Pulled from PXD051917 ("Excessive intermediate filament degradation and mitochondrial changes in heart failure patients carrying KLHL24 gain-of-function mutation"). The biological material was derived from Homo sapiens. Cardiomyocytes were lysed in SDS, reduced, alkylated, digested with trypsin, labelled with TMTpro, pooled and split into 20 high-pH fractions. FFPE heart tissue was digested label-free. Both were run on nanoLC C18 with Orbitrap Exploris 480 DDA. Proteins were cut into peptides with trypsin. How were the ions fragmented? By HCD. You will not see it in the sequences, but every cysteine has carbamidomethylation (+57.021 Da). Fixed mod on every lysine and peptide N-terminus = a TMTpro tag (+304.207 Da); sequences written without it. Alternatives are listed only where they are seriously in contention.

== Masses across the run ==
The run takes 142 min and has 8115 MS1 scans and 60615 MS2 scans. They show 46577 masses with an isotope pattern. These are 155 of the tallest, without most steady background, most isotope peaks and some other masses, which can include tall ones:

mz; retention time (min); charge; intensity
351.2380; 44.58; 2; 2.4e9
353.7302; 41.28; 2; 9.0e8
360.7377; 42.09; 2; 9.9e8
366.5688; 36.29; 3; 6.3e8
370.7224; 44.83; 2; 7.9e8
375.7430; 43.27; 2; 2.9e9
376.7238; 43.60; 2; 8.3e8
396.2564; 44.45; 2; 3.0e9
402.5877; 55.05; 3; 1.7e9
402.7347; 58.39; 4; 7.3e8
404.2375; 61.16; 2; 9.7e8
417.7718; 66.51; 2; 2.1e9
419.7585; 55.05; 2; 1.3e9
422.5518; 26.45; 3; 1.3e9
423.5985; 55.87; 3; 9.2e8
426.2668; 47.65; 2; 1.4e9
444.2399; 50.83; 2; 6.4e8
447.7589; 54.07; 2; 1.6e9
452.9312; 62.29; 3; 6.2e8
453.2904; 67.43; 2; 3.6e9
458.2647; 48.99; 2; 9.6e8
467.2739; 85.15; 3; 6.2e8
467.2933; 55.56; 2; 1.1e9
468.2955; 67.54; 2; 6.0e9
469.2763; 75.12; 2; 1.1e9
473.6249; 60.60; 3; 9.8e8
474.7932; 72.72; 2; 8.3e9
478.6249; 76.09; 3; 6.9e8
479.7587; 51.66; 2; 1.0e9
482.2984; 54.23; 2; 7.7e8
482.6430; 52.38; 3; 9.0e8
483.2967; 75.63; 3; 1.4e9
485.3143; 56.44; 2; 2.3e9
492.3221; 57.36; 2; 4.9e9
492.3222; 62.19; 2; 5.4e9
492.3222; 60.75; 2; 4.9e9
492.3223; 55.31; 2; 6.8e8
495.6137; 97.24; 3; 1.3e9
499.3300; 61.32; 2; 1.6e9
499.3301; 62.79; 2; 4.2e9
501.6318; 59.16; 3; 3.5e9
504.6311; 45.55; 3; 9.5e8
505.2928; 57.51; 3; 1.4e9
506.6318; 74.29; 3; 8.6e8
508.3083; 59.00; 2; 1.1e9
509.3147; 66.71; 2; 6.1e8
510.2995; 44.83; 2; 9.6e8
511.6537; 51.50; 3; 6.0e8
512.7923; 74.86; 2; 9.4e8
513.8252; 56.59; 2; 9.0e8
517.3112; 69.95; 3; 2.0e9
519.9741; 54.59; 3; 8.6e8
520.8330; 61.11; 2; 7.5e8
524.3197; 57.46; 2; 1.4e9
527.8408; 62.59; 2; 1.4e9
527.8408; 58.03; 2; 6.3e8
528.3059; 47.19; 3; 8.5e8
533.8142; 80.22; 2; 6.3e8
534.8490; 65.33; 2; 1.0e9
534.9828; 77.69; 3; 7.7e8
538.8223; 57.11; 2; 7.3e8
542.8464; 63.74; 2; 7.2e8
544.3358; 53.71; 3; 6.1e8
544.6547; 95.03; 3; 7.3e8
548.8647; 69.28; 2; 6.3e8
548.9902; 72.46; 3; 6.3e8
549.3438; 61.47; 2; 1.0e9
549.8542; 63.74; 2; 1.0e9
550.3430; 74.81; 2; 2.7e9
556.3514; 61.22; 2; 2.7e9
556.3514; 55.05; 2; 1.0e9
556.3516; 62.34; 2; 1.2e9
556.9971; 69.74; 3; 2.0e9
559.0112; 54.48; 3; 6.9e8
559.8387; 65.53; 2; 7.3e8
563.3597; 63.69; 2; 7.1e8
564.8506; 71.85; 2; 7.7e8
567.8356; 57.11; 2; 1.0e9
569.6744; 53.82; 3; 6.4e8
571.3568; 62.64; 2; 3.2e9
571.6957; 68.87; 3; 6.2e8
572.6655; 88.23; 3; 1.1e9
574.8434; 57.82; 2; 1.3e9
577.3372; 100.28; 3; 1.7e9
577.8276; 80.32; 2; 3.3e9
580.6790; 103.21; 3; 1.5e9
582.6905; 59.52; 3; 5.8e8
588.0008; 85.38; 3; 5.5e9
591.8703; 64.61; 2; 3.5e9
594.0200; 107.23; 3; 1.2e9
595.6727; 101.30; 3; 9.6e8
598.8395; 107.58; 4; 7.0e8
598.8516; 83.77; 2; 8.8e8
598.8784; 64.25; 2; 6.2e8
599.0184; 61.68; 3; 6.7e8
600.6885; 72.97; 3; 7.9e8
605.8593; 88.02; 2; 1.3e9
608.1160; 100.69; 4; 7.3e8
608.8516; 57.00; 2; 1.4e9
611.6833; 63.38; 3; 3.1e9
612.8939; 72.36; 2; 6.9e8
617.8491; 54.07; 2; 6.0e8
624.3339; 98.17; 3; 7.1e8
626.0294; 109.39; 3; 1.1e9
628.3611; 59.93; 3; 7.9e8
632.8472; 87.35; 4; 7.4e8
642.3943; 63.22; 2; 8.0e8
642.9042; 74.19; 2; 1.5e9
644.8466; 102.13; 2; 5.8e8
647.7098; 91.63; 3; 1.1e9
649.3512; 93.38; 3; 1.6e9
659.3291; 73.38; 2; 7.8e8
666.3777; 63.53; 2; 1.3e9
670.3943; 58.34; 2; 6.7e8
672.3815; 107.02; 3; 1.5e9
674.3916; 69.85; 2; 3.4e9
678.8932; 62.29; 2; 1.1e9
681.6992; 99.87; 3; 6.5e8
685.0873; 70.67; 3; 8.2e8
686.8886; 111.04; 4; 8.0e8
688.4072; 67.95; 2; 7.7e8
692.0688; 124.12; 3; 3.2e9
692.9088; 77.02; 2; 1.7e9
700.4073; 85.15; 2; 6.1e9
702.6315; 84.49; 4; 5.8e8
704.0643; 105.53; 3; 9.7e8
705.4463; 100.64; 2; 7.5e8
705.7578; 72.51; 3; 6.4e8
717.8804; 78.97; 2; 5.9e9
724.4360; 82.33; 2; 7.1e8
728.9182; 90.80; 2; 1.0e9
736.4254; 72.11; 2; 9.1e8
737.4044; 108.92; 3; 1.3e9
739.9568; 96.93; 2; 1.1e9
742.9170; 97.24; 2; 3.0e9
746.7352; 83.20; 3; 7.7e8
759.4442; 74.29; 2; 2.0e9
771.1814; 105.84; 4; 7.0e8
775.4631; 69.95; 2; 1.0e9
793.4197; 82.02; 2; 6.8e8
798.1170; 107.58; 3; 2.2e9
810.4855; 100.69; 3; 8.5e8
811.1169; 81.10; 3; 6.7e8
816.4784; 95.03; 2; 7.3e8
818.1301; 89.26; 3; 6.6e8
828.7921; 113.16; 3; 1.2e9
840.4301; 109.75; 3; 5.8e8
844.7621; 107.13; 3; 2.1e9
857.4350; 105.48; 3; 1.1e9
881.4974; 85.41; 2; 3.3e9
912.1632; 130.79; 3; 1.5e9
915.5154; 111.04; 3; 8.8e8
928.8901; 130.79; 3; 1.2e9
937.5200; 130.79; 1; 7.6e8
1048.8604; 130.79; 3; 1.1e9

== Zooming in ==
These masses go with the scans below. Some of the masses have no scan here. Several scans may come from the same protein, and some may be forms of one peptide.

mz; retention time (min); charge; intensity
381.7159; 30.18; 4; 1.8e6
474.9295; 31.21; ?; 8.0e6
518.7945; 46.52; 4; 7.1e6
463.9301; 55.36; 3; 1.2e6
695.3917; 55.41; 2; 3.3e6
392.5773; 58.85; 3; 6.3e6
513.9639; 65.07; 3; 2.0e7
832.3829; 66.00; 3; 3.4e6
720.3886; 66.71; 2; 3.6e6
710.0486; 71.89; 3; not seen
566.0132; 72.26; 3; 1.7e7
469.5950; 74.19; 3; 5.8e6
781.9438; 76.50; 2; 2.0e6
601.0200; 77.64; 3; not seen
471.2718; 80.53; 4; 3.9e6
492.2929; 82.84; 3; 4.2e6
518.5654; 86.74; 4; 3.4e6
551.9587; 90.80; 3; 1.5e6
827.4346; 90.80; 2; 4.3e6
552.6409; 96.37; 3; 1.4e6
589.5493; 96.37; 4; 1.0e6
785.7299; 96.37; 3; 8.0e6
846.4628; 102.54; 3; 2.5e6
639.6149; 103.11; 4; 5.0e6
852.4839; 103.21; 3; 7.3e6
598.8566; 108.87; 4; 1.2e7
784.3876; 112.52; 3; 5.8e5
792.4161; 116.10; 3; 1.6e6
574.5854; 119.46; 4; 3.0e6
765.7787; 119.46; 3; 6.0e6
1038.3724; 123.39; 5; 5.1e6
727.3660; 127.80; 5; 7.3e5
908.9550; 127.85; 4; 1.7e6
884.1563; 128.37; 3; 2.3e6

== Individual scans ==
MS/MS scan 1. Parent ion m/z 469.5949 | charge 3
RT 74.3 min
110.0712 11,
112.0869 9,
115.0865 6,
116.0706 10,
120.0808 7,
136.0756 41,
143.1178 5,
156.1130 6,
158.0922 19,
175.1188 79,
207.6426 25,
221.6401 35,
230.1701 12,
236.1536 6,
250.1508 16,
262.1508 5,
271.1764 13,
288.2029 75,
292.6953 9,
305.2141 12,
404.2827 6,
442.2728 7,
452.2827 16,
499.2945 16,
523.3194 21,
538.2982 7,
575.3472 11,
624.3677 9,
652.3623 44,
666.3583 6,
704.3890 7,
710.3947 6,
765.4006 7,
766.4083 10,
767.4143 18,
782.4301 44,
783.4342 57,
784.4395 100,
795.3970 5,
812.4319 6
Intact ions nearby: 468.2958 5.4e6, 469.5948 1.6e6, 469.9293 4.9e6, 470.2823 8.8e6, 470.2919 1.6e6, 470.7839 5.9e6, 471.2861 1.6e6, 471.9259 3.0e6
Peaks accounted for: immonium H at 110.0712; immonium R-NH3 at 112.0869; immonium Y at 136.0756; y1-NH3 at 158.0922; y1 at 175.1188; b1++ at 221.6401; b2++ at 250.1508; y2 at 262.1508; cleaved tag at 305.2141; b1 at 442.2728; b2 at 499.2945; y4 at 538.2982; y5 at 666.3583; y6 at 795.3970
Peptide call: HGLEQYLSR
Match probability: 99%
Also possible: none
From: Guided entry of tail-anchored proteins factor CAMLG (CAMLG, P49069)

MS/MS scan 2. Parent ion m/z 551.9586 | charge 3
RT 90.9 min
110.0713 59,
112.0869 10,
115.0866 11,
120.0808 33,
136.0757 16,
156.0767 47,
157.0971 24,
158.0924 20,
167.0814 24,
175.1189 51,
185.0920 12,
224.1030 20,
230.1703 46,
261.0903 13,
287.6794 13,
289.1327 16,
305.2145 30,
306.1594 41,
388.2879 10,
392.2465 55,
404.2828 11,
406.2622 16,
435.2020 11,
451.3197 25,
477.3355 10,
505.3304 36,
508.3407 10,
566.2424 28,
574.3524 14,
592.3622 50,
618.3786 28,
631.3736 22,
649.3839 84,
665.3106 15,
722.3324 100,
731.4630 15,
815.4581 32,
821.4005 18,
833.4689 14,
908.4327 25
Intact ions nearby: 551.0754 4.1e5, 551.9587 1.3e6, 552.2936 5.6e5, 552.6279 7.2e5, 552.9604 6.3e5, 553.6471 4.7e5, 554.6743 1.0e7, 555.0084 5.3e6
Peaks accounted for: immonium R-NH3 at 112.0869; int(VG) at 157.0971; y1-NH3 at 158.0924; int(PS-H2O) at 167.0814; y1 at 175.1189; int(PS) at 185.0920; int(ME) at 261.0903; y2-NH3 at 289.1327; cleaved tag at 305.2145; y2 at 306.1594; b1 at 392.2465; y3 at 435.2020; a2 at 477.3355; b2 at 505.3304; y4 at 566.2424; b3-H2O at 574.3524; b3 at 592.3622; b4-H2O at 631.3736; b4 at 649.3839; y5 at 665.3106; y6 at 722.3324; b6-H2O at 815.4581; y7 at 821.4005; b6 at 833.4689; y8 at 908.4327
Peptide call: SISGPSVGVMEMR
Match probability: 99%
Also possible: none
From: Nucleoporin NUP35 (NUP35, Q8NFH5)

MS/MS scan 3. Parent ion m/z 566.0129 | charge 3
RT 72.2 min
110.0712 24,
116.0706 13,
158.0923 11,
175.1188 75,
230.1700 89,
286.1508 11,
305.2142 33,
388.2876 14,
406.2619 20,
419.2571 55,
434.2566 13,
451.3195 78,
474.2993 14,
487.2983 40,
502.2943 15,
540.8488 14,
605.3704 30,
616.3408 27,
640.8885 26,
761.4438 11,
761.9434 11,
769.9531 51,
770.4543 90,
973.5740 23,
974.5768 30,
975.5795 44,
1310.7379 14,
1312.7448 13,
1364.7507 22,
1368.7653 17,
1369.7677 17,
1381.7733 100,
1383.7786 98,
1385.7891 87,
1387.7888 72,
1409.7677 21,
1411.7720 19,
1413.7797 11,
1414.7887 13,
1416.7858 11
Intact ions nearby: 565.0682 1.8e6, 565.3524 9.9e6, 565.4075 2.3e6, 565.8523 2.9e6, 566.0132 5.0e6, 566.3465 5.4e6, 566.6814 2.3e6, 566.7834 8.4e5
Peaks accounted for: y1-NH3 at 158.0923; y1 at 175.1188; y2-NH3 at 286.1508; cleaved tag at 305.2142; b1 at 406.2619; y4 at 487.2983; b4++ at 540.8488; b5++ at 605.3704; y5 at 616.3408; b6++ at 640.8885
Peptide call: TLKEEALQR
Match probability: 99%
Also possible: none
From: Beta-taxilin (TXLNB, Q8N3L3)

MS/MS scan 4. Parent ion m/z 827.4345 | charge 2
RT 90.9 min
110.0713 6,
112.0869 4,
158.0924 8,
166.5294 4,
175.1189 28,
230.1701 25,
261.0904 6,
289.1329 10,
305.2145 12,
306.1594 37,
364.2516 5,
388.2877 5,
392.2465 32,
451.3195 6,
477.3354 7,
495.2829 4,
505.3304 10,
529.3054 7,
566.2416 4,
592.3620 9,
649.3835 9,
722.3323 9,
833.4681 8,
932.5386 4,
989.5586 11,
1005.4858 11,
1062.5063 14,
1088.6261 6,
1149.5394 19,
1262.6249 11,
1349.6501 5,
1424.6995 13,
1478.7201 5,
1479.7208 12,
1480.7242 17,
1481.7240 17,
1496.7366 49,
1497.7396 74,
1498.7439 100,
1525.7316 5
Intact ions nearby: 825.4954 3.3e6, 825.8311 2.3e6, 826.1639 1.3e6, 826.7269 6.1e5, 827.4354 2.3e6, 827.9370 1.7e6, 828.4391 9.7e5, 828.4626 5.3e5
Same neutral mass as scan 2, in a different charge state and at about the same time. Recurring here: that scan's b2, b3, b4, b6, y1, y2, y4 and y6.
Peaks accounted for: immonium R-NH3 at 112.0869; y1-NH3 at 158.0924; y1 at 175.1189; int(ME) at 261.0904; y2-NH3 at 289.1329; cleaved tag at 305.2145; y2 at 306.1594; a1 at 364.2516; b1 at 392.2465; a2 at 477.3354; b2 at 505.3304; y4 at 566.2416; b3 at 592.3620; b4 at 649.3835; y6 at 722.3323; b6 at 833.4681; b7 at 932.5386; b8 at 989.5586; y9 at 1005.4858; y10 at 1062.5063; b9 at 1088.6261; y11 at 1149.5394; y12 at 1262.6249
Peptide call: SISGPSVGVMEMR
Match probability: 99%
Also possible: none
From: Nucleoporin NUP35 (NUP35, Q8NFH5)

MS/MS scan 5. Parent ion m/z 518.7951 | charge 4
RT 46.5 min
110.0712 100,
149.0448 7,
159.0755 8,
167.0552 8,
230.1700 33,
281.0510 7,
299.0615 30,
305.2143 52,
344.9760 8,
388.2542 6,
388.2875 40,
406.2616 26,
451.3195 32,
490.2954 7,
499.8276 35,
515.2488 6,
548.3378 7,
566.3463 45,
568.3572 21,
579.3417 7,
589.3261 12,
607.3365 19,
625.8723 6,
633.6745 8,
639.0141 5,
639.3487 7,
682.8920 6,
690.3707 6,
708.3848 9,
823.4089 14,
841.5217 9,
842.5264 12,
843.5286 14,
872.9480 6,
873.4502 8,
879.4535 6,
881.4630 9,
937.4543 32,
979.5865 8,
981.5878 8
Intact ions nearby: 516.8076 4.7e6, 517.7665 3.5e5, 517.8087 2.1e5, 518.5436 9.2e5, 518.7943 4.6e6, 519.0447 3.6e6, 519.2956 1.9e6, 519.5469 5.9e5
Peaks accounted for: immonium H at 110.0712; cleaved tag at 305.2143; b1 at 406.2616; y1 at 451.3195; y3++ at 499.8276; y2-H2O at 548.3378; y2 at 566.3463; y4++ at 568.3572; a3 at 579.3417; b3-H2O at 589.3261; b3 at 607.3365; y6++ at 682.8920; b4-H2O at 690.3707; b4 at 708.3848; b5 at 823.4089; b6 at 937.4543
Peptide call: TNSTN[Deamidated]NHKDK
Match probability: 50%
Also possible: TNSTNN[Deamidated]HKDK (50%)
Localization is not certain.
From: Neuroplastin (NPTN, Q9Y639)

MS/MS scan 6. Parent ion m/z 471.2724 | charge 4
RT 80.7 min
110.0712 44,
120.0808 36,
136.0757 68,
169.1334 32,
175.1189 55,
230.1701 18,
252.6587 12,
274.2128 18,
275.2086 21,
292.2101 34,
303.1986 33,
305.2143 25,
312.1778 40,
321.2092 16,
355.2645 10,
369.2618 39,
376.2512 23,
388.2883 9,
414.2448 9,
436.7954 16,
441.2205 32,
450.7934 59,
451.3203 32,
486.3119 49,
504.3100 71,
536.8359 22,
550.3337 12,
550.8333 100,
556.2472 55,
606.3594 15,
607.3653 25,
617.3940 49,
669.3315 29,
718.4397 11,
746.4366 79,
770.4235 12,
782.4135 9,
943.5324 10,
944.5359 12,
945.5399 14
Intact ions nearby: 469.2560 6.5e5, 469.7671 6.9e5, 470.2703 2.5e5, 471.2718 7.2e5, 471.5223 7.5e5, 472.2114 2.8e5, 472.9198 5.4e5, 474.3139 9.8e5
Peaks accounted for: immonium H at 110.0712; immonium Y at 136.0757; y1 at 175.1189; cleaved tag at 305.2143; y2 at 312.1778; b1++ at 369.2618; y3 at 441.2205; b2++ at 450.7934; b3++ at 486.3119; b4++ at 550.8333; y4 at 556.2472; y5 at 669.3315; y6 at 782.4135
Peptide call: KYAELLDEHR
Match probability: 99%
Also possible: none
From: Beta-taxilin (TXLNB, Q8N3L3)

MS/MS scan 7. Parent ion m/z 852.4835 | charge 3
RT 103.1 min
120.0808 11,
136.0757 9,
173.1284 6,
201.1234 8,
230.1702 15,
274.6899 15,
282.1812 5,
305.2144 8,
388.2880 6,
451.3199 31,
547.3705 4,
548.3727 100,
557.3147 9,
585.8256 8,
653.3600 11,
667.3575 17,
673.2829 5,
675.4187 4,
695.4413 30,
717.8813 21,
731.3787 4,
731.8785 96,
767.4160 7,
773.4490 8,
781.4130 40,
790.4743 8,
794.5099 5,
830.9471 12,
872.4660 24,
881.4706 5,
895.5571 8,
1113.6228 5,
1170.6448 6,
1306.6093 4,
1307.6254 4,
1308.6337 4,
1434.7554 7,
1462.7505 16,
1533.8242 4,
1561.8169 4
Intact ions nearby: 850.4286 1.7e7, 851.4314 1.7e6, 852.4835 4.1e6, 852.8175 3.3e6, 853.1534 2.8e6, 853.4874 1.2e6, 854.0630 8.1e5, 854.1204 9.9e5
Peaks accounted for: immonium F at 120.0808; immonium Y at 136.0757; int(VT-CO) at 173.1284; int(VT) at 201.1234; y2++ at 274.6899; cleaved tag at 305.2144; y1 at 451.3199; y2 at 548.3727; b7++ at 557.3147; b8++ at 585.8256; b9++ at 667.3575; int(PPEGYE) at 673.2829; y3 at 695.4413; b10++ at 731.8785; b4-NH3 at 773.4490; b11++ at 781.4130; b4 at 790.4743; y4 at 794.5099; b12++ at 830.9471; b13-H2O++ at 872.4660; b13++ at 881.4706; y5 at 895.5571; b7 at 1113.6228; b8 at 1170.6448; a10 at 1434.7554; b10 at 1462.7505; a11 at 1533.8242; b11 at 1561.8169
Peptide call: ERVTPPEGYEVVTVFPK
Match probability: 99%
Also possible: none
From: PDZ and LIM domain protein 1 (PDLIM1, O00151)

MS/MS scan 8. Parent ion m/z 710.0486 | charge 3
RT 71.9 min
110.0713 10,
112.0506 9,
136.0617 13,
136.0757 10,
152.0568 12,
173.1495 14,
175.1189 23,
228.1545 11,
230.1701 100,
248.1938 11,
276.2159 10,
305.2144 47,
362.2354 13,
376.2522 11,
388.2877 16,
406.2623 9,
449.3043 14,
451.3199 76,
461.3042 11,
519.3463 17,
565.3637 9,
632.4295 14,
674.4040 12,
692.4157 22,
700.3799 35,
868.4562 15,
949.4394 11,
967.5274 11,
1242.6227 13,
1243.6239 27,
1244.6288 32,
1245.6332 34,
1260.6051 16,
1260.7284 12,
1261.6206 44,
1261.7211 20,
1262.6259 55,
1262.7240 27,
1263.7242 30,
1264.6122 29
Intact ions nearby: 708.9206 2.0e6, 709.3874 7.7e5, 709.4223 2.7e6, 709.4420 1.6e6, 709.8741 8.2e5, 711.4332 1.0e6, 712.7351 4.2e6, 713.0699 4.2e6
Peaks accounted for: cleaved tag at 305.2144; b1 at 406.2623; y1 at 451.3199; b2 at 519.3463; y2 at 565.3637; b3 at 632.4295
Peptide call: TIIGQQGDQSCANK
Match probability: 90%
Also possible: none
From: Replication factor C subunit 1 (RFC1, P35251)

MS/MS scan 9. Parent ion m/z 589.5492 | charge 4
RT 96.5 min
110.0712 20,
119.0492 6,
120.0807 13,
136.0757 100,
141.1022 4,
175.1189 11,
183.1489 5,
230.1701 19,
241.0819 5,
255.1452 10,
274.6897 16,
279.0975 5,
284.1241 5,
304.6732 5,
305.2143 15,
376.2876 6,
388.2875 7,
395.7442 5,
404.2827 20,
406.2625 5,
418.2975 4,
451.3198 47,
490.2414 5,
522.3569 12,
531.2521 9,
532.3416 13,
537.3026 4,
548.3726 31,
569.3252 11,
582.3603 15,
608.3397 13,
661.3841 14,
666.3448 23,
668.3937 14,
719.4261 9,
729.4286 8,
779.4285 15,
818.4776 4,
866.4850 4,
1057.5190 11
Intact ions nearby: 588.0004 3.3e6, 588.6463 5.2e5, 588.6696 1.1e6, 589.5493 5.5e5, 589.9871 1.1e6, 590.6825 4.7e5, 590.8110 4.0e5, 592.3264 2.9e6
Peaks accounted for: immonium H at 110.0712; immonium F at 120.0807; immonium Y at 136.0757; int(YD) at 279.0975; cleaved tag at 305.2143; a1 at 376.2876; b1 at 404.2827; y1 at 451.3198; b2 at 532.3416; y2 at 582.3603; b3 at 661.3841; y3 at 729.4286; y4 at 866.4850
Peptide call: VQEYCYDNIHFMK
Match probability: 99%
Also possible: none
From: eIF5-mimic protein 1 (BZW2, Q9Y6E2)

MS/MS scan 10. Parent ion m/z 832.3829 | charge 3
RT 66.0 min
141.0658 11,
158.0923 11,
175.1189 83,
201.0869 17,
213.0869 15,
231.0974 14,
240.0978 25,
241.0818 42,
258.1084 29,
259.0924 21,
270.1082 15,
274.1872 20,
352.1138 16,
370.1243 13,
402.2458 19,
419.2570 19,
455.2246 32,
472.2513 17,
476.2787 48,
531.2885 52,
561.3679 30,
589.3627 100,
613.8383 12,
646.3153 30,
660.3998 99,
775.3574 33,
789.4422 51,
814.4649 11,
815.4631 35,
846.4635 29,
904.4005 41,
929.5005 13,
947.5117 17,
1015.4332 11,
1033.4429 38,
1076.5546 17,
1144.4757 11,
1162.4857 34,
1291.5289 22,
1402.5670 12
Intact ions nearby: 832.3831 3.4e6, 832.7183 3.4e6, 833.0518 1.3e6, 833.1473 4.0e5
Peaks accounted for: y1-NH3 at 158.0923; y1 at 175.1189; int(AE) at 201.0869; int(TE-H2O) at 213.0869; int(TE) at 231.0974; int(EQ-H2O) at 240.0978; int(EE-H2O) at 241.0818; int(EQ) at 258.1084; int(EE) at 259.0924; y2 at 274.1872; y3 at 402.2458; b1 at 419.2570; b2 at 476.2787; y4 at 531.2885; a3 at 561.3679; b3 at 589.3627; y5 at 646.3153; b4 at 660.3998; y6 at 775.3574; b5 at 789.4422; b6 at 846.4635; y7 at 904.4005; b7-H2O at 929.5005; b7 at 947.5117; y8-H2O at 1015.4332; y8 at 1033.4429; b8 at 1076.5546; y9-H2O at 1144.4757; y9 at 1162.4857; y10 at 1291.5289; y11-NH3 at 1402.5670
Peptide call: NGLAEGTEQEEEEEDEQVR
Match probability: 99%
Also possible: none
From: N-alpha-acetyltransferase 30 (NAA30, Q147X3)

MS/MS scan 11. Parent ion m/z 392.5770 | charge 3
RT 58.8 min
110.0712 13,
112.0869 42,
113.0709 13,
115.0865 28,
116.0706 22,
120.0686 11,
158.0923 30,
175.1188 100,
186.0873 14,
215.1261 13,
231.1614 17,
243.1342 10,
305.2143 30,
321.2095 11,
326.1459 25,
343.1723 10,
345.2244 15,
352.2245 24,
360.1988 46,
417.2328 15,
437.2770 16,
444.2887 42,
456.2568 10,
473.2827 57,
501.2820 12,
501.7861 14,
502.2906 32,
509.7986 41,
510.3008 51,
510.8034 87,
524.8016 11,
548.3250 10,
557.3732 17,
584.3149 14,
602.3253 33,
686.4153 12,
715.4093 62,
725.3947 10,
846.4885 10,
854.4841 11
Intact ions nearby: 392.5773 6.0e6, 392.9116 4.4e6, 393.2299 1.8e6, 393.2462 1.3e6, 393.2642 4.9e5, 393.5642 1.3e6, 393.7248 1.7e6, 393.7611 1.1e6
Peaks accounted for: immonium R-NH3 at 112.0869; y1-NH3 at 158.0923; y1 at 175.1188; int(GQ) at 186.0873; b1++ at 231.1614; int(LE) at 243.1342; cleaved tag at 305.2143; y3-NH3 at 343.1723; b3++ at 352.2245; y3 at 360.1988; b5++ at 437.2770; y4-NH3 at 456.2568; y4 at 473.2827; b2-NH3 at 557.3732; y5-H2O at 584.3149; y5 at 602.3253; b3-NH3 at 686.4153; y6 at 715.4093
Peptide call: RLELGQR
Match probability: 99%
Also possible: none
From: E3 ubiquitin-protein ligase LRSAM1 (LRSAM1, Q6UWE0)

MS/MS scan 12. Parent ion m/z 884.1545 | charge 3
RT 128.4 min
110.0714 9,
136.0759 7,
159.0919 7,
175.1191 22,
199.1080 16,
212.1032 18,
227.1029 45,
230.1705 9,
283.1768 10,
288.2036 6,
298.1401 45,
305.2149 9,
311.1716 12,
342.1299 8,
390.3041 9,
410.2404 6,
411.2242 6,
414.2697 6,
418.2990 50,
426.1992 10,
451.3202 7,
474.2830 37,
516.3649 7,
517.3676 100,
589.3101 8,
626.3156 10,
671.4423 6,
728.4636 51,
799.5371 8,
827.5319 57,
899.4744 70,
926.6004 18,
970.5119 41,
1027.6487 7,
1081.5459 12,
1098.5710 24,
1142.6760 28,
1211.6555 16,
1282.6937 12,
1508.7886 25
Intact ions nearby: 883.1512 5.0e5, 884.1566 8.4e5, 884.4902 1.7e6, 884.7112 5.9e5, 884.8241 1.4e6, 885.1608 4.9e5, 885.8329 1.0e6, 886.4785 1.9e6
Peaks accounted for: immonium W at 159.0919; y1 at 175.1191; int(PE-CO) at 199.1080; int(PN) at 212.1032; int(PE) at 227.1029; y2 at 288.2036; int(PEA) at 298.1401; cleaved tag at 305.2149; int(PNV) at 311.1716; int(DPE) at 342.1299; a1 at 390.3041; int(LQAP) at 410.2404; int(PEAL) at 411.2242; b1 at 418.2990; int(PNVD) at 426.1992; y3 at 474.2830; b2 at 517.3676; y4 at 589.3101; b4 at 671.4423; b5 at 728.4636; a6 at 799.5371; b6 at 827.5319; y7 at 899.4744; b7 at 926.6004; y8 at 970.5119; b8 at 1027.6487; y9-NH3 at 1081.5459; y9 at 1098.5710; b9 at 1142.6760; y10 at 1211.6555; y11 at 1282.6937; y13 at 1508.7886
Peptide call: IVPGGVVTDPEALQAPNVDWLR
Match probability: 99%
Also possible: none
From: D-2-hydroxyglutarate dehydrogenase, mitochondrial (D2HGDH, Q8N465)

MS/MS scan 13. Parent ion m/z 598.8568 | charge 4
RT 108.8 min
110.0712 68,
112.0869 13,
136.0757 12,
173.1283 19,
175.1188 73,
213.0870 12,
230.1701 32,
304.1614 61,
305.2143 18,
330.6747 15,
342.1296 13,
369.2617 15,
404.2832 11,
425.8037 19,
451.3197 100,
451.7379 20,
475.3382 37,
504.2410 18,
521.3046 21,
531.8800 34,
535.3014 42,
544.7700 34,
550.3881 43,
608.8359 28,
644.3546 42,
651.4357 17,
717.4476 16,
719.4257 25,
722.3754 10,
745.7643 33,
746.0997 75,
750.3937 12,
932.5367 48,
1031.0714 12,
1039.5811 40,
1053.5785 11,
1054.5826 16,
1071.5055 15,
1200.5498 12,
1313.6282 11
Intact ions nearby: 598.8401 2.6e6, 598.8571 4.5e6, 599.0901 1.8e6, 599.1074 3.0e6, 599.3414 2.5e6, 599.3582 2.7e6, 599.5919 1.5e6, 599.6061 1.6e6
Peaks accounted for: immonium R-NH3 at 112.0869; y1 at 175.1188; y2 at 304.1614; cleaved tag at 305.2143; y5++ at 330.6747; b1++ at 369.2617; b2++ at 425.8037; y7++ at 451.7379; b3++ at 475.3382; y4 at 504.2410; b4++ at 531.8800; y9++ at 544.7700; y12++ at 722.3754; y9-NH3 at 1071.5055; y10-NH3 at 1200.5498; y11-NH3 at 1313.6282
Peptide call: KLVILEGELERAEER
Match probability: 99%
Also possible: none
From: Tropomyosin alpha-4 chain (TPM4, P67936)

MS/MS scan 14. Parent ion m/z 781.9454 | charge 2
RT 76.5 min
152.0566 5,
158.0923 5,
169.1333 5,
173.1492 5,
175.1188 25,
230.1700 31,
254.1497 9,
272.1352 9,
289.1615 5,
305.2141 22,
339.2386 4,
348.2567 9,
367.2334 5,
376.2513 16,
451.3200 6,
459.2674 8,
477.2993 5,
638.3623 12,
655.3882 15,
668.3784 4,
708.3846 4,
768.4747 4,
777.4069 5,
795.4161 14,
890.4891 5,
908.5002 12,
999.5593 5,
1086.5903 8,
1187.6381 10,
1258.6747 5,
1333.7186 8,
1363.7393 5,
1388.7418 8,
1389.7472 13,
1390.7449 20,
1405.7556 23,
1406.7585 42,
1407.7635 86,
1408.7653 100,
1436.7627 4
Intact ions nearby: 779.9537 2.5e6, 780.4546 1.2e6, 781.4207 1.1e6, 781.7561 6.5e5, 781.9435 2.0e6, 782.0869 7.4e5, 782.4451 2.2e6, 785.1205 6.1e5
Peaks accounted for: y1-NH3 at 158.0923; y1 at 175.1188; int(PVG) at 254.1497; y2-NH3 at 272.1352; y2 at 289.1615; cleaved tag at 305.2141; a1 at 348.2567; int(LPVG) at 367.2334; b1 at 376.2513; y4 at 459.2674; b2 at 477.2993; y6-NH3 at 638.3623; y6 at 655.3882; b5 at 708.3846; y7 at 768.4747; b6-H2O at 777.4069; b6 at 795.4161; b7-H2O at 890.4891; b7 at 908.5002; y10 at 999.5593; y11 at 1086.5903; y12 at 1187.6381
Peptide call: ATSGSSLPVGINR
Match probability: 99%
Also possible: none
From: Rap guanine nucleotide exchange factor 1 (RAPGEF1, Q13905)

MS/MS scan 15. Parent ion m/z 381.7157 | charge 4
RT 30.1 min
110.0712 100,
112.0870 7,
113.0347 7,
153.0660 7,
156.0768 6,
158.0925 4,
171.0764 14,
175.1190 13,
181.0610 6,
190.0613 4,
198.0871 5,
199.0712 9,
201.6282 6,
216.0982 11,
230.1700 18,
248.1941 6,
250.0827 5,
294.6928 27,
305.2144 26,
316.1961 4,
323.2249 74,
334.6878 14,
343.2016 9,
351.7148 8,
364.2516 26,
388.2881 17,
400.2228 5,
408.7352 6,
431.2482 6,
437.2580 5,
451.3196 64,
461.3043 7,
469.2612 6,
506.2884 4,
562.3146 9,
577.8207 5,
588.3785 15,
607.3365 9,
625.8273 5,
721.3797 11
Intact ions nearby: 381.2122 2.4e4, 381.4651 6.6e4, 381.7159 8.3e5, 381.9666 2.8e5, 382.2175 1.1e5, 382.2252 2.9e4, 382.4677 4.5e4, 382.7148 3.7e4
Peaks accounted for: immonium H at 110.0712; int(TN-H2O) at 198.0871; int(TN) at 216.0982; y2++ at 294.6928; cleaved tag at 305.2144; y3-NH3++ at 343.2016; y3++ at 351.7148; y4-NH3++ at 400.2228; y4++ at 408.7352; y1 at 451.3196; y2 at 588.3785; b3 at 607.3365
Peptide call: TNSTNNHK
Match probability: 99%
Also possible: none
From: Neuroplastin (NPTN, Q9Y639)

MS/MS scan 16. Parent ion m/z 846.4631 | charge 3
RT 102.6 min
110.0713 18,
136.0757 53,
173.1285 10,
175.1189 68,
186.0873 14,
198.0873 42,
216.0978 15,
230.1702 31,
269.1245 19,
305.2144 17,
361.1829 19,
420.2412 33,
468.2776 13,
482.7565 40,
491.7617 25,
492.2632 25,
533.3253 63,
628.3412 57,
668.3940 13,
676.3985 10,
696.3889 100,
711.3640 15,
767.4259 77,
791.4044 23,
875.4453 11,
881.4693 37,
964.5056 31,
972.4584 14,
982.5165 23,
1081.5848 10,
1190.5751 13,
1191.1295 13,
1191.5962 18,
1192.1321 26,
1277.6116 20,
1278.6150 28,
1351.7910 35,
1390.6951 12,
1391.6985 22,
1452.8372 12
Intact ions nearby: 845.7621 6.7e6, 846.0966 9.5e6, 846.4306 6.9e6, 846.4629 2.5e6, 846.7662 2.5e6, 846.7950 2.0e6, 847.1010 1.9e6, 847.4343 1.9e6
Peaks accounted for: immonium Y at 136.0757; y1 at 175.1189; cleaved tag at 305.2144; b1 at 468.2776; y8++ at 676.3985; b4 at 711.3640; b7 at 972.4584; y8 at 1351.7910; y9 at 1452.8372
Peptide call: YGGESSSITPLEELYKR
Match probability: 90%
Also possible: none
From: Rab GDP dissociation inhibitor alpha (GDI1, P31150)

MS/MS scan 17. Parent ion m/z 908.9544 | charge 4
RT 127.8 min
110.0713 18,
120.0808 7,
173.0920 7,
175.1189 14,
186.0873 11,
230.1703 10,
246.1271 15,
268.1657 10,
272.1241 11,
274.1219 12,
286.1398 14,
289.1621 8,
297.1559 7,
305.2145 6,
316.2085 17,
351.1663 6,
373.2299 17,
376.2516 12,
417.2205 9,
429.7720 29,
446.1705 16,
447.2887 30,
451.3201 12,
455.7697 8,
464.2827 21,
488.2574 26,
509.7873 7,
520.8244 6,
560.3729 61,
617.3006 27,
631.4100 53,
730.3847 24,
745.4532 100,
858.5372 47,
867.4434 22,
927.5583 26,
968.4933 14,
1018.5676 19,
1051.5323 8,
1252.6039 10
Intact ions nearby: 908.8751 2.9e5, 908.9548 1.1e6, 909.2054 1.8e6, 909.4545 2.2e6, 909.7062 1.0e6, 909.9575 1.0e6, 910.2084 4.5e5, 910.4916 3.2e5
Peaks accounted for: immonium H at 110.0713; int(TA) at 173.0920; y1 at 175.1189; int(AN) at 186.0873; int(LC-CO) at 246.1271; int(GDV) at 272.1241; int(LC) at 274.1219; int(IGD) at 286.1398; y2 at 289.1621; cleaved tag at 305.2145; b1 at 376.2516; y3 at 417.2205; int(CIGD) at 446.1705; b2 at 447.2887; y4 at 488.2574; b3 at 560.3729; y5 at 617.3006; b4 at 631.4100; y6 at 730.3847; b5 at 745.4532; b6 at 858.5372; y7 at 867.4434; y8 at 968.4933; b7 at 1018.5676; y9-CH4SO at 1051.5323; y11-CH4SO at 1252.6039
Peptide call: AALANLCIGDVITAIDGENTSNM[Oxidation]THLEAQNR
Match probability: 99%
Also possible: none
From: PDZ and LIM domain protein 1 (PDLIM1, O00151)

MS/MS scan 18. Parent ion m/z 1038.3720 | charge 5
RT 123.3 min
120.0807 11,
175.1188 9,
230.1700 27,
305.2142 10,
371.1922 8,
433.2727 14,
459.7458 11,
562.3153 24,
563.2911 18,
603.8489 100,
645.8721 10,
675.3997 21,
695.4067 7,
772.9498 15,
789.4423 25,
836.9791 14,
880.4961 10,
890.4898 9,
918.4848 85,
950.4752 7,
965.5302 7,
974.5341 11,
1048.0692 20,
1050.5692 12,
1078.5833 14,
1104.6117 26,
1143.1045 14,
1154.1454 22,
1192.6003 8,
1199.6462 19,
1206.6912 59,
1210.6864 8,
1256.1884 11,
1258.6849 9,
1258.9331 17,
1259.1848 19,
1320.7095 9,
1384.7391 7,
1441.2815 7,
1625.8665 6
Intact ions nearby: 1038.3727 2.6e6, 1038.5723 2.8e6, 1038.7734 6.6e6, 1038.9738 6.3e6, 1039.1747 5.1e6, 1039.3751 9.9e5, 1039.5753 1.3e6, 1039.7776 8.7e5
Peaks accounted for: immonium F at 120.0807; y1 at 175.1188; cleaved tag at 305.2142; int(LQE) at 371.1922; b1 at 433.2727; b2 at 562.3153; y5 at 563.2911; y8++ at 603.8489; b3 at 675.3997; b8++ at 772.9498; b4 at 789.4423; b9++ at 836.9791; b10++ at 880.4961; a5 at 890.4898; b5 at 918.4848; b12-H2O++ at 965.5302; b12++ at 974.5341; b13++ at 1048.0692; y14++ at 1078.5833; b14++ at 1104.6117; y15++ at 1143.1045; b15++ at 1154.1454; y16++ at 1199.6462; y8 at 1206.6912; b16++ at 1210.6864; y17++ at 1256.1884; y18++ at 1320.7095; y19++ at 1384.7391; y20++ at 1441.2815
Peptide call: QELNEPPKQSTSFLVLQEILESEEKGDPNKPSGFR
Match probability: 99%
Also possible: none
From: PDZ and LIM domain protein 1 (PDLIM1, O00151)

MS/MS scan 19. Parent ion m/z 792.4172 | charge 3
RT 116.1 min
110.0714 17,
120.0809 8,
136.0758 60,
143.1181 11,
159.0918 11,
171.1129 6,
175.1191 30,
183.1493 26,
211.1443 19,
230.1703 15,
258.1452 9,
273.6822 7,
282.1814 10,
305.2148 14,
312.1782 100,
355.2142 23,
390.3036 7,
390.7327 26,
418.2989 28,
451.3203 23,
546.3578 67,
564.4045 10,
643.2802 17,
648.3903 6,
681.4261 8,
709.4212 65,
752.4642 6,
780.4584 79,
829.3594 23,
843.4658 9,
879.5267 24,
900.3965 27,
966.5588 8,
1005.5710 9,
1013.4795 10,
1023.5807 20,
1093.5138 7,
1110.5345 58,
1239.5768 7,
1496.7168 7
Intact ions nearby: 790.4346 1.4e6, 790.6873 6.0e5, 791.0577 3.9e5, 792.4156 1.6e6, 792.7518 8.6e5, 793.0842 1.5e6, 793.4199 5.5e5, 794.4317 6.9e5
Peaks accounted for: immonium H at 110.0714; immonium Y at 136.0758; int(AV-CO) at 143.1181; immonium W at 159.0918; int(AV) at 171.1129; y1 at 175.1191; int(PL-CO) at 183.1493; int(PL) at 211.1443; int(AVS) at 258.1452; int(PLA) at 282.1814; cleaved tag at 305.2148; y2 at 312.1782; a1 at 390.3036; b1 at 418.2989; b2 at 546.3578; y5 at 643.2802; a3 at 681.4261; b3 at 709.4212; a4 at 752.4642; b4 at 780.4584; y6 at 829.3594; b5 at 879.5267; y7 at 900.3965; b6 at 966.5588; b7-H2O at 1005.5710; y8 at 1013.4795; b7 at 1023.5807; y9-NH3 at 1093.5138; y9 at 1110.5345; y10 at 1239.5768; y13 at 1496.7168
Peptide call: LQYAVSGLEPLAWSEDHR
Match probability: 99%
Also possible: none
From: General transcription factor 3C polypeptide 4 (GTF3C4, Q9UKN8)

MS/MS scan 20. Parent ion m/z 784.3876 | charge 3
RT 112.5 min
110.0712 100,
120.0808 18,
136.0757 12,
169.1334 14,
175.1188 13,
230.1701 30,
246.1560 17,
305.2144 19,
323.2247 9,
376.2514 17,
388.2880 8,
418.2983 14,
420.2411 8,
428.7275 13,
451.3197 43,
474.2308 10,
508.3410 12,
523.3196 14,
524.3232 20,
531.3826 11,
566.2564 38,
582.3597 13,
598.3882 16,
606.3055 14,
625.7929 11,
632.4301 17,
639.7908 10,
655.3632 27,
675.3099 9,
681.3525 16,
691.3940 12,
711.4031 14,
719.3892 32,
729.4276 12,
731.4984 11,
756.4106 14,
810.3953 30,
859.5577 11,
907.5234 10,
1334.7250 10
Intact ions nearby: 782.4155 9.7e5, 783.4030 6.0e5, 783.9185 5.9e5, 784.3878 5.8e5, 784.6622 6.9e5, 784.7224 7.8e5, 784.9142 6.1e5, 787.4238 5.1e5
Peaks accounted for: immonium H at 110.0712; immonium F at 120.0808; cleaved tag at 305.2144; b1 at 420.2411; b5++ at 428.7275; y1 at 451.3197; b7++ at 566.2564; y2 at 598.3882; b3 at 606.3055; b8++ at 639.7908; b9++ at 675.3099; a4 at 691.3940; b4 at 719.3892; y3 at 729.4276
Peptide call: DEGLHCDFACLMFK
Match probability: 99%
Also possible: none
From: Ribonucleoside-diphosphate reductase subunit M2 (RRM2, P31350)
Looks chimeric with: IITVQLDENNPVEMK/3 at m/z 784.44, with b2 at 531.3826; y2 at 582.3597; b3 at 632.4301; y3 at 711.4031; b4 at 731.4984; b5 at 859.5577; y5 at 907.5234

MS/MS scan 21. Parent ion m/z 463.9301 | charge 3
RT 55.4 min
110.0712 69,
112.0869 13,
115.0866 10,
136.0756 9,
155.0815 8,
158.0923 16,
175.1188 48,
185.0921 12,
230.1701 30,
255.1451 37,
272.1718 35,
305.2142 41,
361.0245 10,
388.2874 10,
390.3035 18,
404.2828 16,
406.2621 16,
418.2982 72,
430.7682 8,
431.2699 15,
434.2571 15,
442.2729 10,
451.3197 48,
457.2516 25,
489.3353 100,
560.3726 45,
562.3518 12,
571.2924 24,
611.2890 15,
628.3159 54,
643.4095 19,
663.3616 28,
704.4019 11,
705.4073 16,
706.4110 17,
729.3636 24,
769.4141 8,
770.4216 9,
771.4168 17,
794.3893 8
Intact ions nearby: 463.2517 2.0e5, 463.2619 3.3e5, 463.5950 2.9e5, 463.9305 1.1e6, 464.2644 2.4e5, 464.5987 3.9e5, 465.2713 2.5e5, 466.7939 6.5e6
Peaks accounted for: immonium R-NH3 at 112.0869; y1-NH3 at 158.0923; y1 at 175.1188; y2-NH3 at 255.1451; y2 at 272.1718; cleaved tag at 305.2142; a1 at 390.3035; b1 at 418.2982; y4 at 457.2516; b2 at 489.3353; b3 at 560.3726; y5 at 571.2924; y6-NH3 at 611.2890; y6 at 628.3159; b4-H2O at 643.4095; y7 at 729.3636
Peptide call: IAATTGNGQPR
Match probability: 99%
Also possible: none
From: Isoform 1A of Mitogen-activated protein kinase kinase kinase 7 (MAP3K7, O43318-2)

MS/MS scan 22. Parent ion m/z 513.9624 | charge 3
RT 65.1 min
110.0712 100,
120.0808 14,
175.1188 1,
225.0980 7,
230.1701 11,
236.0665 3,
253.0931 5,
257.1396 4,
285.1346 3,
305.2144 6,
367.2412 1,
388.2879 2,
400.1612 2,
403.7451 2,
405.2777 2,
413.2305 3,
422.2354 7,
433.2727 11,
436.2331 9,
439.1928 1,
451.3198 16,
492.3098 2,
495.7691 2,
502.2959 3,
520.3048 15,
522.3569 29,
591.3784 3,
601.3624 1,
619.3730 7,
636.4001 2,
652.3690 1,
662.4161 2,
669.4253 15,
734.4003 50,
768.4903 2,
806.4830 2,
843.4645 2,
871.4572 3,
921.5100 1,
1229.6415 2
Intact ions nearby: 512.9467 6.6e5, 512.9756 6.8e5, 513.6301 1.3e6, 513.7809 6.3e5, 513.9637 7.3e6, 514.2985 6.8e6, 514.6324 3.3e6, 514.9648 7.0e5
Peaks accounted for: immonium H at 110.0712; immonium F at 120.0808; int(DH-CO) at 225.0980; int(DH) at 253.0931; int(HF-CO) at 257.1396; int(HF) at 285.1346; cleaved tag at 305.2144; int(DHF) at 400.1612; y4++ at 403.7451; a1 at 405.2777; b1 at 433.2727; b5++ at 436.2331; int(SVDH) at 439.1928; y1 at 451.3198; a2 at 492.3098; b2-H2O at 502.2959; b2 at 520.3048; y2 at 522.3569; a3 at 591.3784; b3-H2O at 601.3624; b3 at 619.3730; y3 at 669.4253; b4 at 734.4003; y4 at 806.4830; a5 at 843.4645; b5 at 871.4572; y5 at 921.5100
Peptide call: QSVDHFAK
Match probability: 99%
Also possible: none
From: eIF5-mimic protein 1 (BZW2, Q9Y6E2)

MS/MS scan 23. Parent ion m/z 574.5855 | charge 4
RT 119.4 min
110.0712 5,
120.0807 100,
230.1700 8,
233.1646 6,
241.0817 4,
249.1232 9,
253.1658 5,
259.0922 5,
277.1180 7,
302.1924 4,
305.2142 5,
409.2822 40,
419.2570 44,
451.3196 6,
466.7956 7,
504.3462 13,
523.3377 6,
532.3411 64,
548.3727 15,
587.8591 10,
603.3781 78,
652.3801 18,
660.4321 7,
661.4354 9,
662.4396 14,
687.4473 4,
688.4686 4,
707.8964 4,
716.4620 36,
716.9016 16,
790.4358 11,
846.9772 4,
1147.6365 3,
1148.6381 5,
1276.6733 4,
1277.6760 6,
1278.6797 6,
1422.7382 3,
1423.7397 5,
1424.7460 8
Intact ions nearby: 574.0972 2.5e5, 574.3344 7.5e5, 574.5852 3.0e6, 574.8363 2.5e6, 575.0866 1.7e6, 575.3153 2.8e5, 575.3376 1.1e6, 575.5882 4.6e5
Peaks accounted for: immonium F at 120.0807; int(EE-H2O) at 241.0817; int(FE-CO) at 249.1232; int(EE) at 259.0922; int(FE) at 277.1180; cleaved tag at 305.2142; y4++ at 409.2822; b1 at 419.2570; y1 at 451.3196; y5++ at 466.7956; a2 at 504.3462; y6++ at 523.3377; b2 at 532.3411; y2 at 548.3727; y7++ at 587.8591; b3 at 603.3781; y8++ at 652.3801; y3-NH3 at 687.4473; a4 at 688.4686; y9-H2O++ at 707.8964; b4 at 716.4620; y9++ at 716.9016; y10++ at 790.4358; y11++ at 846.9772
Peptide call: NLALFEEELDIRPK
Match probability: 99%
Also possible: none
From: Solute carrier family 12 member 4 (SLC12A4, Q9UP95)

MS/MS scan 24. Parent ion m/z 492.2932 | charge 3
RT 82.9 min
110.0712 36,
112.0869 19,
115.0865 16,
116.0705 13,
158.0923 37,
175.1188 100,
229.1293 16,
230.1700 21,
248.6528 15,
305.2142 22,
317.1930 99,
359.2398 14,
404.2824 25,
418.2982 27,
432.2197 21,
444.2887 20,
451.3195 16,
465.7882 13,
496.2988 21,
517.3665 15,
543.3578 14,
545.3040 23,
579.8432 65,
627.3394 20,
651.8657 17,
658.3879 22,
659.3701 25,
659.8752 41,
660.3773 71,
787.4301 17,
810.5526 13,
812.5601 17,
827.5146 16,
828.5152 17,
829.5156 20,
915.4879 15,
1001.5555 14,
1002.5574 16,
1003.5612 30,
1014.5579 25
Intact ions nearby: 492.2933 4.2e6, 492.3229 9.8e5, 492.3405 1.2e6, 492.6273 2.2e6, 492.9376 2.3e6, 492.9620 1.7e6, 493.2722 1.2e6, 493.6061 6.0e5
Peaks accounted for: immonium R-NH3 at 112.0869; y1-NH3 at 158.0923; y1 at 175.1188; y2-NH3 at 229.1293; cleaved tag at 305.2142; y3 at 317.1930; y4 at 432.2197; b5++ at 465.7882; b2-NH3 at 543.3578; y5 at 545.3040; b7++ at 579.8432; y6 at 658.3879; y7 at 787.4301; y8 at 915.4879; y9 at 1014.5579
Peptide call: RVQELLDAAR
Match probability: 99%
Also possible: none
From: E3 ubiquitin-protein ligase LRSAM1 (LRSAM1, Q6UWE0)

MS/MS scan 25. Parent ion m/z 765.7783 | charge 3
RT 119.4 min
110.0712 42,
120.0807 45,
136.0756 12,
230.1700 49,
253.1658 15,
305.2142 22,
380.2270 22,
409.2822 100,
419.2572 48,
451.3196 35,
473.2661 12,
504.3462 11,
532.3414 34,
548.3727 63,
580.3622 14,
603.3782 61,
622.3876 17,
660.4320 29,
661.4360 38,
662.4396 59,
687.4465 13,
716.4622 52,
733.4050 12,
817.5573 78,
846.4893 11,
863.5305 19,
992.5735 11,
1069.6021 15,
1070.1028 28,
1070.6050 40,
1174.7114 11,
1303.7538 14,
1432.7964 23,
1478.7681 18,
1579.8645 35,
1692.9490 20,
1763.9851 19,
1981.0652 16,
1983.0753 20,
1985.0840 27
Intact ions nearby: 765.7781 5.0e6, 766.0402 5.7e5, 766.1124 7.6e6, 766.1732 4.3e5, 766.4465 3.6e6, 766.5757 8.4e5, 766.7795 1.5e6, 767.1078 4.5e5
The same neutral mass as scan 23, at another charge and at about the same time. Recurring here: that scan's b1, b2, b3, b4, y1, y2 and y4++.
Peaks accounted for: immonium F at 120.0807; cleaved tag at 305.2142; y4++ at 409.2822; b1 at 419.2572; y1 at 451.3196; a2 at 504.3462; b2 at 532.3414; y2 at 548.3727; b3 at 603.3782; y3-NH3 at 687.4465; b4 at 716.4622; y4 at 817.5573; b5 at 863.5305; b6 at 992.5735; y7 at 1174.7114; y8 at 1303.7538; y9 at 1432.7964; b10 at 1478.7681; y10 at 1579.8645; y11 at 1692.9490; y12 at 1763.9851
Peptide call: NLALFEEELDIRPK
Match probability: 99%
Also possible: none
From: Solute carrier family 12 member 4 (SLC12A4, Q9UP95)

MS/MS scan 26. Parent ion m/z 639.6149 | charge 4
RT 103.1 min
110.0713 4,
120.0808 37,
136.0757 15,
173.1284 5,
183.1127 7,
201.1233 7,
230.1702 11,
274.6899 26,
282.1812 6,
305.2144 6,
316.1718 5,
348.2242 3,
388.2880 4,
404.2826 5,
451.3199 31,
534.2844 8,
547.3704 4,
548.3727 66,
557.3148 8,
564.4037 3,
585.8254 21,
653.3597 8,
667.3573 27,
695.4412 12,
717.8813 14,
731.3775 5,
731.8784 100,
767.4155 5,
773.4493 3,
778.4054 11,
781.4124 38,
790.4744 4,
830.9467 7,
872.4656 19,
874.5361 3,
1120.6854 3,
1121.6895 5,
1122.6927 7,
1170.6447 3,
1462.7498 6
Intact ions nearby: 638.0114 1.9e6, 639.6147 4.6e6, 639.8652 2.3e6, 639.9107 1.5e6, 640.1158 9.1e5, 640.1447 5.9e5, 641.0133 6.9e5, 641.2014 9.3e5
Same neutral mass as scan 7, in a different charge state and at about the same time. The peaks in common include that scan's b10, b10++, b11++, b12++, y1, y2, y2++ and y3.
Peaks accounted for: immonium F at 120.0808; immonium Y at 136.0757; int(VT-CO) at 173.1284; int(VT-H2O) at 183.1127; int(VT) at 201.1233; y2++ at 274.6899; cleaved tag at 305.2144; y3++ at 348.2242; y1 at 451.3199; y2 at 548.3727; b7++ at 557.3148; b8++ at 585.8254; b9++ at 667.3573; y3 at 695.4412; b10++ at 731.8784; b4-NH3 at 773.4493; b11++ at 781.4124; b4 at 790.4744; b12++ at 830.9467; b13-H2O++ at 872.4656; b8 at 1170.6447; b10 at 1462.7498
Peptide call: ERVTPPEGYEVVTVFPK
Match probability: 99%
Also possible: none
From: PDZ and LIM domain protein 1 (PDLIM1, O00151)

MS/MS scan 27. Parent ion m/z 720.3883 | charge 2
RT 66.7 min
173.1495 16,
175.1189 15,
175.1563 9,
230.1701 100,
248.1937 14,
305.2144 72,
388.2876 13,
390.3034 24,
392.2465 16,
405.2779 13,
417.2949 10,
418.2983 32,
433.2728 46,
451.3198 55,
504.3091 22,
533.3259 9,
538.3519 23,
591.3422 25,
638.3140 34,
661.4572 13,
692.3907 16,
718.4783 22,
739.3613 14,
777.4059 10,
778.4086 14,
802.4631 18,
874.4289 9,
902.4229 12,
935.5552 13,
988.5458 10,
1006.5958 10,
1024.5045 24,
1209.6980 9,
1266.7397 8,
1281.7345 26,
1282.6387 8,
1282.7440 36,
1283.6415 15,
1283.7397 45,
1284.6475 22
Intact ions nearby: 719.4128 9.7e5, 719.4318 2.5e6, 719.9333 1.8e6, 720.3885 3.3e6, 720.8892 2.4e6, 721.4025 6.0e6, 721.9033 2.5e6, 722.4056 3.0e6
Peaks accounted for: cleaved tag at 305.2144; b1 at 392.2465; y1 at 451.3198; y2 at 538.3519; b3 at 638.3140; b4 at 739.3613; y4 at 802.4631; a5 at 874.4289; b5 at 902.4229
Peptide call: SMDTYSK
Match probability: 99%
Also possible: none
From: Guided entry of tail-anchored proteins factor CAMLG (CAMLG, P49069)

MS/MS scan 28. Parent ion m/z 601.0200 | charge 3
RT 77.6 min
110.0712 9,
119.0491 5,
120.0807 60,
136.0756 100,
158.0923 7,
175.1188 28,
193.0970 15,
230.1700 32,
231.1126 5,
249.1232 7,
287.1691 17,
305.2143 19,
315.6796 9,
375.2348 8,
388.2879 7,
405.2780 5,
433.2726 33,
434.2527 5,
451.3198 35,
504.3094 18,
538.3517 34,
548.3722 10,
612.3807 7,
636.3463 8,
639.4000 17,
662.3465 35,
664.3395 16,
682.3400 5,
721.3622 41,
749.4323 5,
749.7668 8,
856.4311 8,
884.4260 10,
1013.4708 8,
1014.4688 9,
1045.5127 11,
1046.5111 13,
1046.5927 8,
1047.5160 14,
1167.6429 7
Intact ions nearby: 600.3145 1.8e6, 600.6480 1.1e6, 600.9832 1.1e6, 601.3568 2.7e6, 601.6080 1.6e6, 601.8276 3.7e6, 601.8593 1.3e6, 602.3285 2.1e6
Peaks accounted for: immonium H at 110.0712; cleaved tag at 305.2143; b6++ at 434.2527; y1 at 451.3198; b3 at 612.3807
Peptide call: HGLPSADAPSLK
Match probability: 90%
Also possible: none
From: Solute carrier family 12 member 4 (SLC12A4, Q9UP95)
Looks chimeric with: QACGYEFTSK/3 at m/z 600.31, with b2 at 504.3094; y2 at 538.3517; y3 at 639.4000; b3 at 664.3395; b4 at 721.3622; b5 at 884.4260; b6 at 1013.4708

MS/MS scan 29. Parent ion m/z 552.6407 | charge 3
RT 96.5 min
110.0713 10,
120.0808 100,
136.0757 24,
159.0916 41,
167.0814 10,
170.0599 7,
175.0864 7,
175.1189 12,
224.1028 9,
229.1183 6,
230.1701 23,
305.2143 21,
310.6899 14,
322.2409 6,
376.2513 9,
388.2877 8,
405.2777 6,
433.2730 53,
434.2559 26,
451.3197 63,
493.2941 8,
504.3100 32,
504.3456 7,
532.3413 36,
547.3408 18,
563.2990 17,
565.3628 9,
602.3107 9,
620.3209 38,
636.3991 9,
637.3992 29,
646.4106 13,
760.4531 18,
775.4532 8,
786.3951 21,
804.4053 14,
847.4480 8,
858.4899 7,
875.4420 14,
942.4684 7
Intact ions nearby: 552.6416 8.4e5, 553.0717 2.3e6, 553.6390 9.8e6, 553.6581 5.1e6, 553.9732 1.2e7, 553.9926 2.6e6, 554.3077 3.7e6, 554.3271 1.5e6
Peaks accounted for: immonium Y at 136.0757; y1 at 175.1189; cleaved tag at 305.2143; b1 at 376.2513; b2 at 504.3100; y8 at 942.4684
Peptide call: AQPLAYYEAAVR
Match probability: 70%
Also possible: none of these (30%)
From: Pseudouridylate synthase RPUSD2 (RPUSD2, Q8IZ73), if the peptide is right

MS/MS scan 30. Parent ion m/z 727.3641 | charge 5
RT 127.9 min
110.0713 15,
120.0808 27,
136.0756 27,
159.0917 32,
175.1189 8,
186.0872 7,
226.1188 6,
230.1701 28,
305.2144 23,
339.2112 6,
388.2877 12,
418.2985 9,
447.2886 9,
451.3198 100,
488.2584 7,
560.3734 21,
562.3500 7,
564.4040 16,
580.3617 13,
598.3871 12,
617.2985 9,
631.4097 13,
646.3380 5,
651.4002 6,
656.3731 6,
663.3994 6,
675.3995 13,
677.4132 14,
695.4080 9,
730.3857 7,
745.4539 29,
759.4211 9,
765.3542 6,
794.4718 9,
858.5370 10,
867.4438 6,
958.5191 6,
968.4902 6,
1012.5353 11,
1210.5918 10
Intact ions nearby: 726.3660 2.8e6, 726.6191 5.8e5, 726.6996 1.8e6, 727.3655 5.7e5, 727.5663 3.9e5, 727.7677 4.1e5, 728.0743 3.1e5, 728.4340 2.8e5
The same neutral mass as scan 17, at another charge and at about the same time. The peaks in common include scan 17's b5, b6, y1, y4, y5, y6, y7 and y8.
Peaks accounted for: immonium H at 110.0713; y1 at 175.1189; cleaved tag at 305.2144; b2 at 447.2886; y4 at 488.2584; b3 at 560.3734; y5 at 617.2985; b4 at 631.4097; y6 at 730.3857; b5 at 745.4539; b6 at 858.5370; y7 at 867.4438; y8 at 968.4902
Peptide call: AALANLCIGDVITAIDGENTSNM[Oxidation]THLEAQNR
Match probability: 90%
Also possible: none
From: PDZ and LIM domain protein 1 (PDLIM1, O00151)

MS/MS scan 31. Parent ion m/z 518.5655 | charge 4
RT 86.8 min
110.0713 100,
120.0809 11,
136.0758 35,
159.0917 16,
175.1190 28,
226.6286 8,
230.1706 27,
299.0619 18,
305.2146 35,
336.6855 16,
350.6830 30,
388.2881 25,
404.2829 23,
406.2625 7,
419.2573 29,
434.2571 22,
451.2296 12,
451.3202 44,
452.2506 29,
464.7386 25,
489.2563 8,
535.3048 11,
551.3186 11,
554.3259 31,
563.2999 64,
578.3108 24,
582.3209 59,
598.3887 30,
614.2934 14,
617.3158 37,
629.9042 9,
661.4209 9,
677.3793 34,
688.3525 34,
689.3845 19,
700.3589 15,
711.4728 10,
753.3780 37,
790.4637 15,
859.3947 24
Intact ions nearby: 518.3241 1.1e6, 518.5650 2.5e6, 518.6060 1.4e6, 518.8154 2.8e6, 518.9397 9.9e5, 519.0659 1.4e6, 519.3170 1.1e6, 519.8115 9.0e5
Peaks accounted for: immonium H at 110.0713; immonium F at 120.0809; cleaved tag at 305.2146; b3++ at 350.6830; a1 at 406.2625; b1 at 434.2571; y1 at 451.3202; b5++ at 464.7386; a2 at 535.3048; b2 at 563.2999; y2 at 598.3887; y5++ at 629.9042; int(LDK) at 661.4209; b3 at 700.3589; y3 at 711.4728
Peptide call: EEHLDKIFK
Match probability: 99%
Also possible: none
From: Beta-taxilin (TXLNB, Q8N3L3)
Looks chimeric with: GGYIGSTYFER/3 at m/z 518.60, with y1 at 175.1190; b2 at 419.2573; y3 at 451.2296; b3 at 582.3209; y4 at 614.2934; y7 at 859.3947

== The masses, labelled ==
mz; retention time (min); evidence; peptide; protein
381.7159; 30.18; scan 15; TNSTNNHK; NPTN
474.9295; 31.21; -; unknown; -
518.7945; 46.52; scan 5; TNSTN[Deamidated]NHKDK (site uncertain); NPTN
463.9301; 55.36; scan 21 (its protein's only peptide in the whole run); IAATTGNGQPR; MAP3K7 (rests on one peptide)
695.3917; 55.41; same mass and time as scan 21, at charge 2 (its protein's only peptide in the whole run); IAATTGNGQPR; MAP3K7 (rests on one peptide)
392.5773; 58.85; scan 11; RLELGQR; LRSAM1
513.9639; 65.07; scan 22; QSVDHFAK; BZW2
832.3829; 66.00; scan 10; NGLAEGTEQEEEEEDEQVR; NAA30
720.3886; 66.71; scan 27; SMDTYSK; CAMLG
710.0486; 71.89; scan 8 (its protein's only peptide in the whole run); TIIGQQGDQSCANK; RFC1 (rests on one peptide)
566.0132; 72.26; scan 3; TLKEEALQR; TXLNB
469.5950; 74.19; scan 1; HGLEQYLSR; CAMLG
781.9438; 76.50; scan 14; ATSGSSLPVGINR; RAPGEF1
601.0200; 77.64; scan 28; HGLPSADAPSLK; SLC12A4
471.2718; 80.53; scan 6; KYAELLDEHR; TXLNB
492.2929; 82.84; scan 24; RVQELLDAAR; LRSAM1
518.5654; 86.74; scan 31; EEHLDKIFK; TXLNB
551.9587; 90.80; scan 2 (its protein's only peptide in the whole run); SISGPSVGVMEMR; NUP35 (rests on one peptide)
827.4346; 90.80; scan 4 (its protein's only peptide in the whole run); SISGPSVGVMEMR; NUP35 (rests on one peptide)
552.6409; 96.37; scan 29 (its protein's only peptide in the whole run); AQPLAYYEAAVR (uncertain); RPUSD2, if the peptide is right (rests on one peptide)
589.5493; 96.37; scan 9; VQEYCYDNIHFMK; BZW2
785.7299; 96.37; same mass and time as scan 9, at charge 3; VQEYCYDNIHFMK; BZW2
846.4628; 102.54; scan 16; YGGESSSITPLEELYKR; GDI1
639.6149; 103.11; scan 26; ERVTPPEGYEVVTVFPK; PDLIM1
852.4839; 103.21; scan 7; ERVTPPEGYEVVTVFPK; PDLIM1
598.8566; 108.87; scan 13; KLVILEGELERAEER; TPM4
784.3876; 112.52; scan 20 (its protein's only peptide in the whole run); DEGLHCDFACLMFK; RRM2 (rests on one peptide)
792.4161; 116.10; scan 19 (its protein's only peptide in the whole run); LQYAVSGLEPLAWSEDHR; GTF3C4 (rests on one peptide)
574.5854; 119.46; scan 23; NLALFEEELDIRPK; SLC12A4
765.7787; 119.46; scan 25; NLALFEEELDIRPK; SLC12A4
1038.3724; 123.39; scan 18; QELNEPPKQSTSFLVLQEILESEEKGDPNKPSGFR; PDLIM1
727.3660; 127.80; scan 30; AALANLCIGDVITAIDGENTSNM[Oxidation]THLEAQNR; PDLIM1
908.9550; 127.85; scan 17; AALANLCIGDVITAIDGENTSNM[Oxidation]THLEAQNR; PDLIM1
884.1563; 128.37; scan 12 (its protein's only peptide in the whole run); IVPGGVVTDPEALQAPNVDWLR; D2HGDH (rests on one peptide)

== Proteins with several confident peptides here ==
- Scans 1 and 27: 2 peptides of Guided entry of tail-anchored proteins factor CAMLG (CAMLG, P49069). These scans cover residues 150-158 and 260-266 of its 296 residues.
- Scans 3, 6 and 31: 3 peptides of Beta-taxilin (TXLNB, Q8N3L3). These scans cover residues 168-177, 227-235 and 293-301 of its 684 residues.
- Scans 5 and 15: 2 peptides of Neuroplastin (NPTN, Q9Y639). These scans cover residues 381-390 of its 398 residues.
- Scans 7, 17, 18, 26 and 30: 3 peptides of PDZ and LIM domain protein 1 (PDLIM1, O00151). These scans cover residues 39-69, 204-238 and 313-329 of its 329 residues.
- Scans 9 and 22: 2 peptides of eIF5-mimic protein 1 (BZW2, Q9Y6E2). These scans cover residues 225-232 and 346-358 of its 419 residues.
- Scans 11 and 24: 2 peptides of E3 ubiquitin-protein ligase LRSAM1 (LRSAM1, Q6UWE0). These scans cover residues 273-279 and 625-634 of its 723 residues.
- Scans 23, 25 and 28: 2 peptides of Solute carrier family 12 member 4 (SLC12A4, Q9UP95). These scans cover residues 65-78 and 394-405 of its 1085 residues.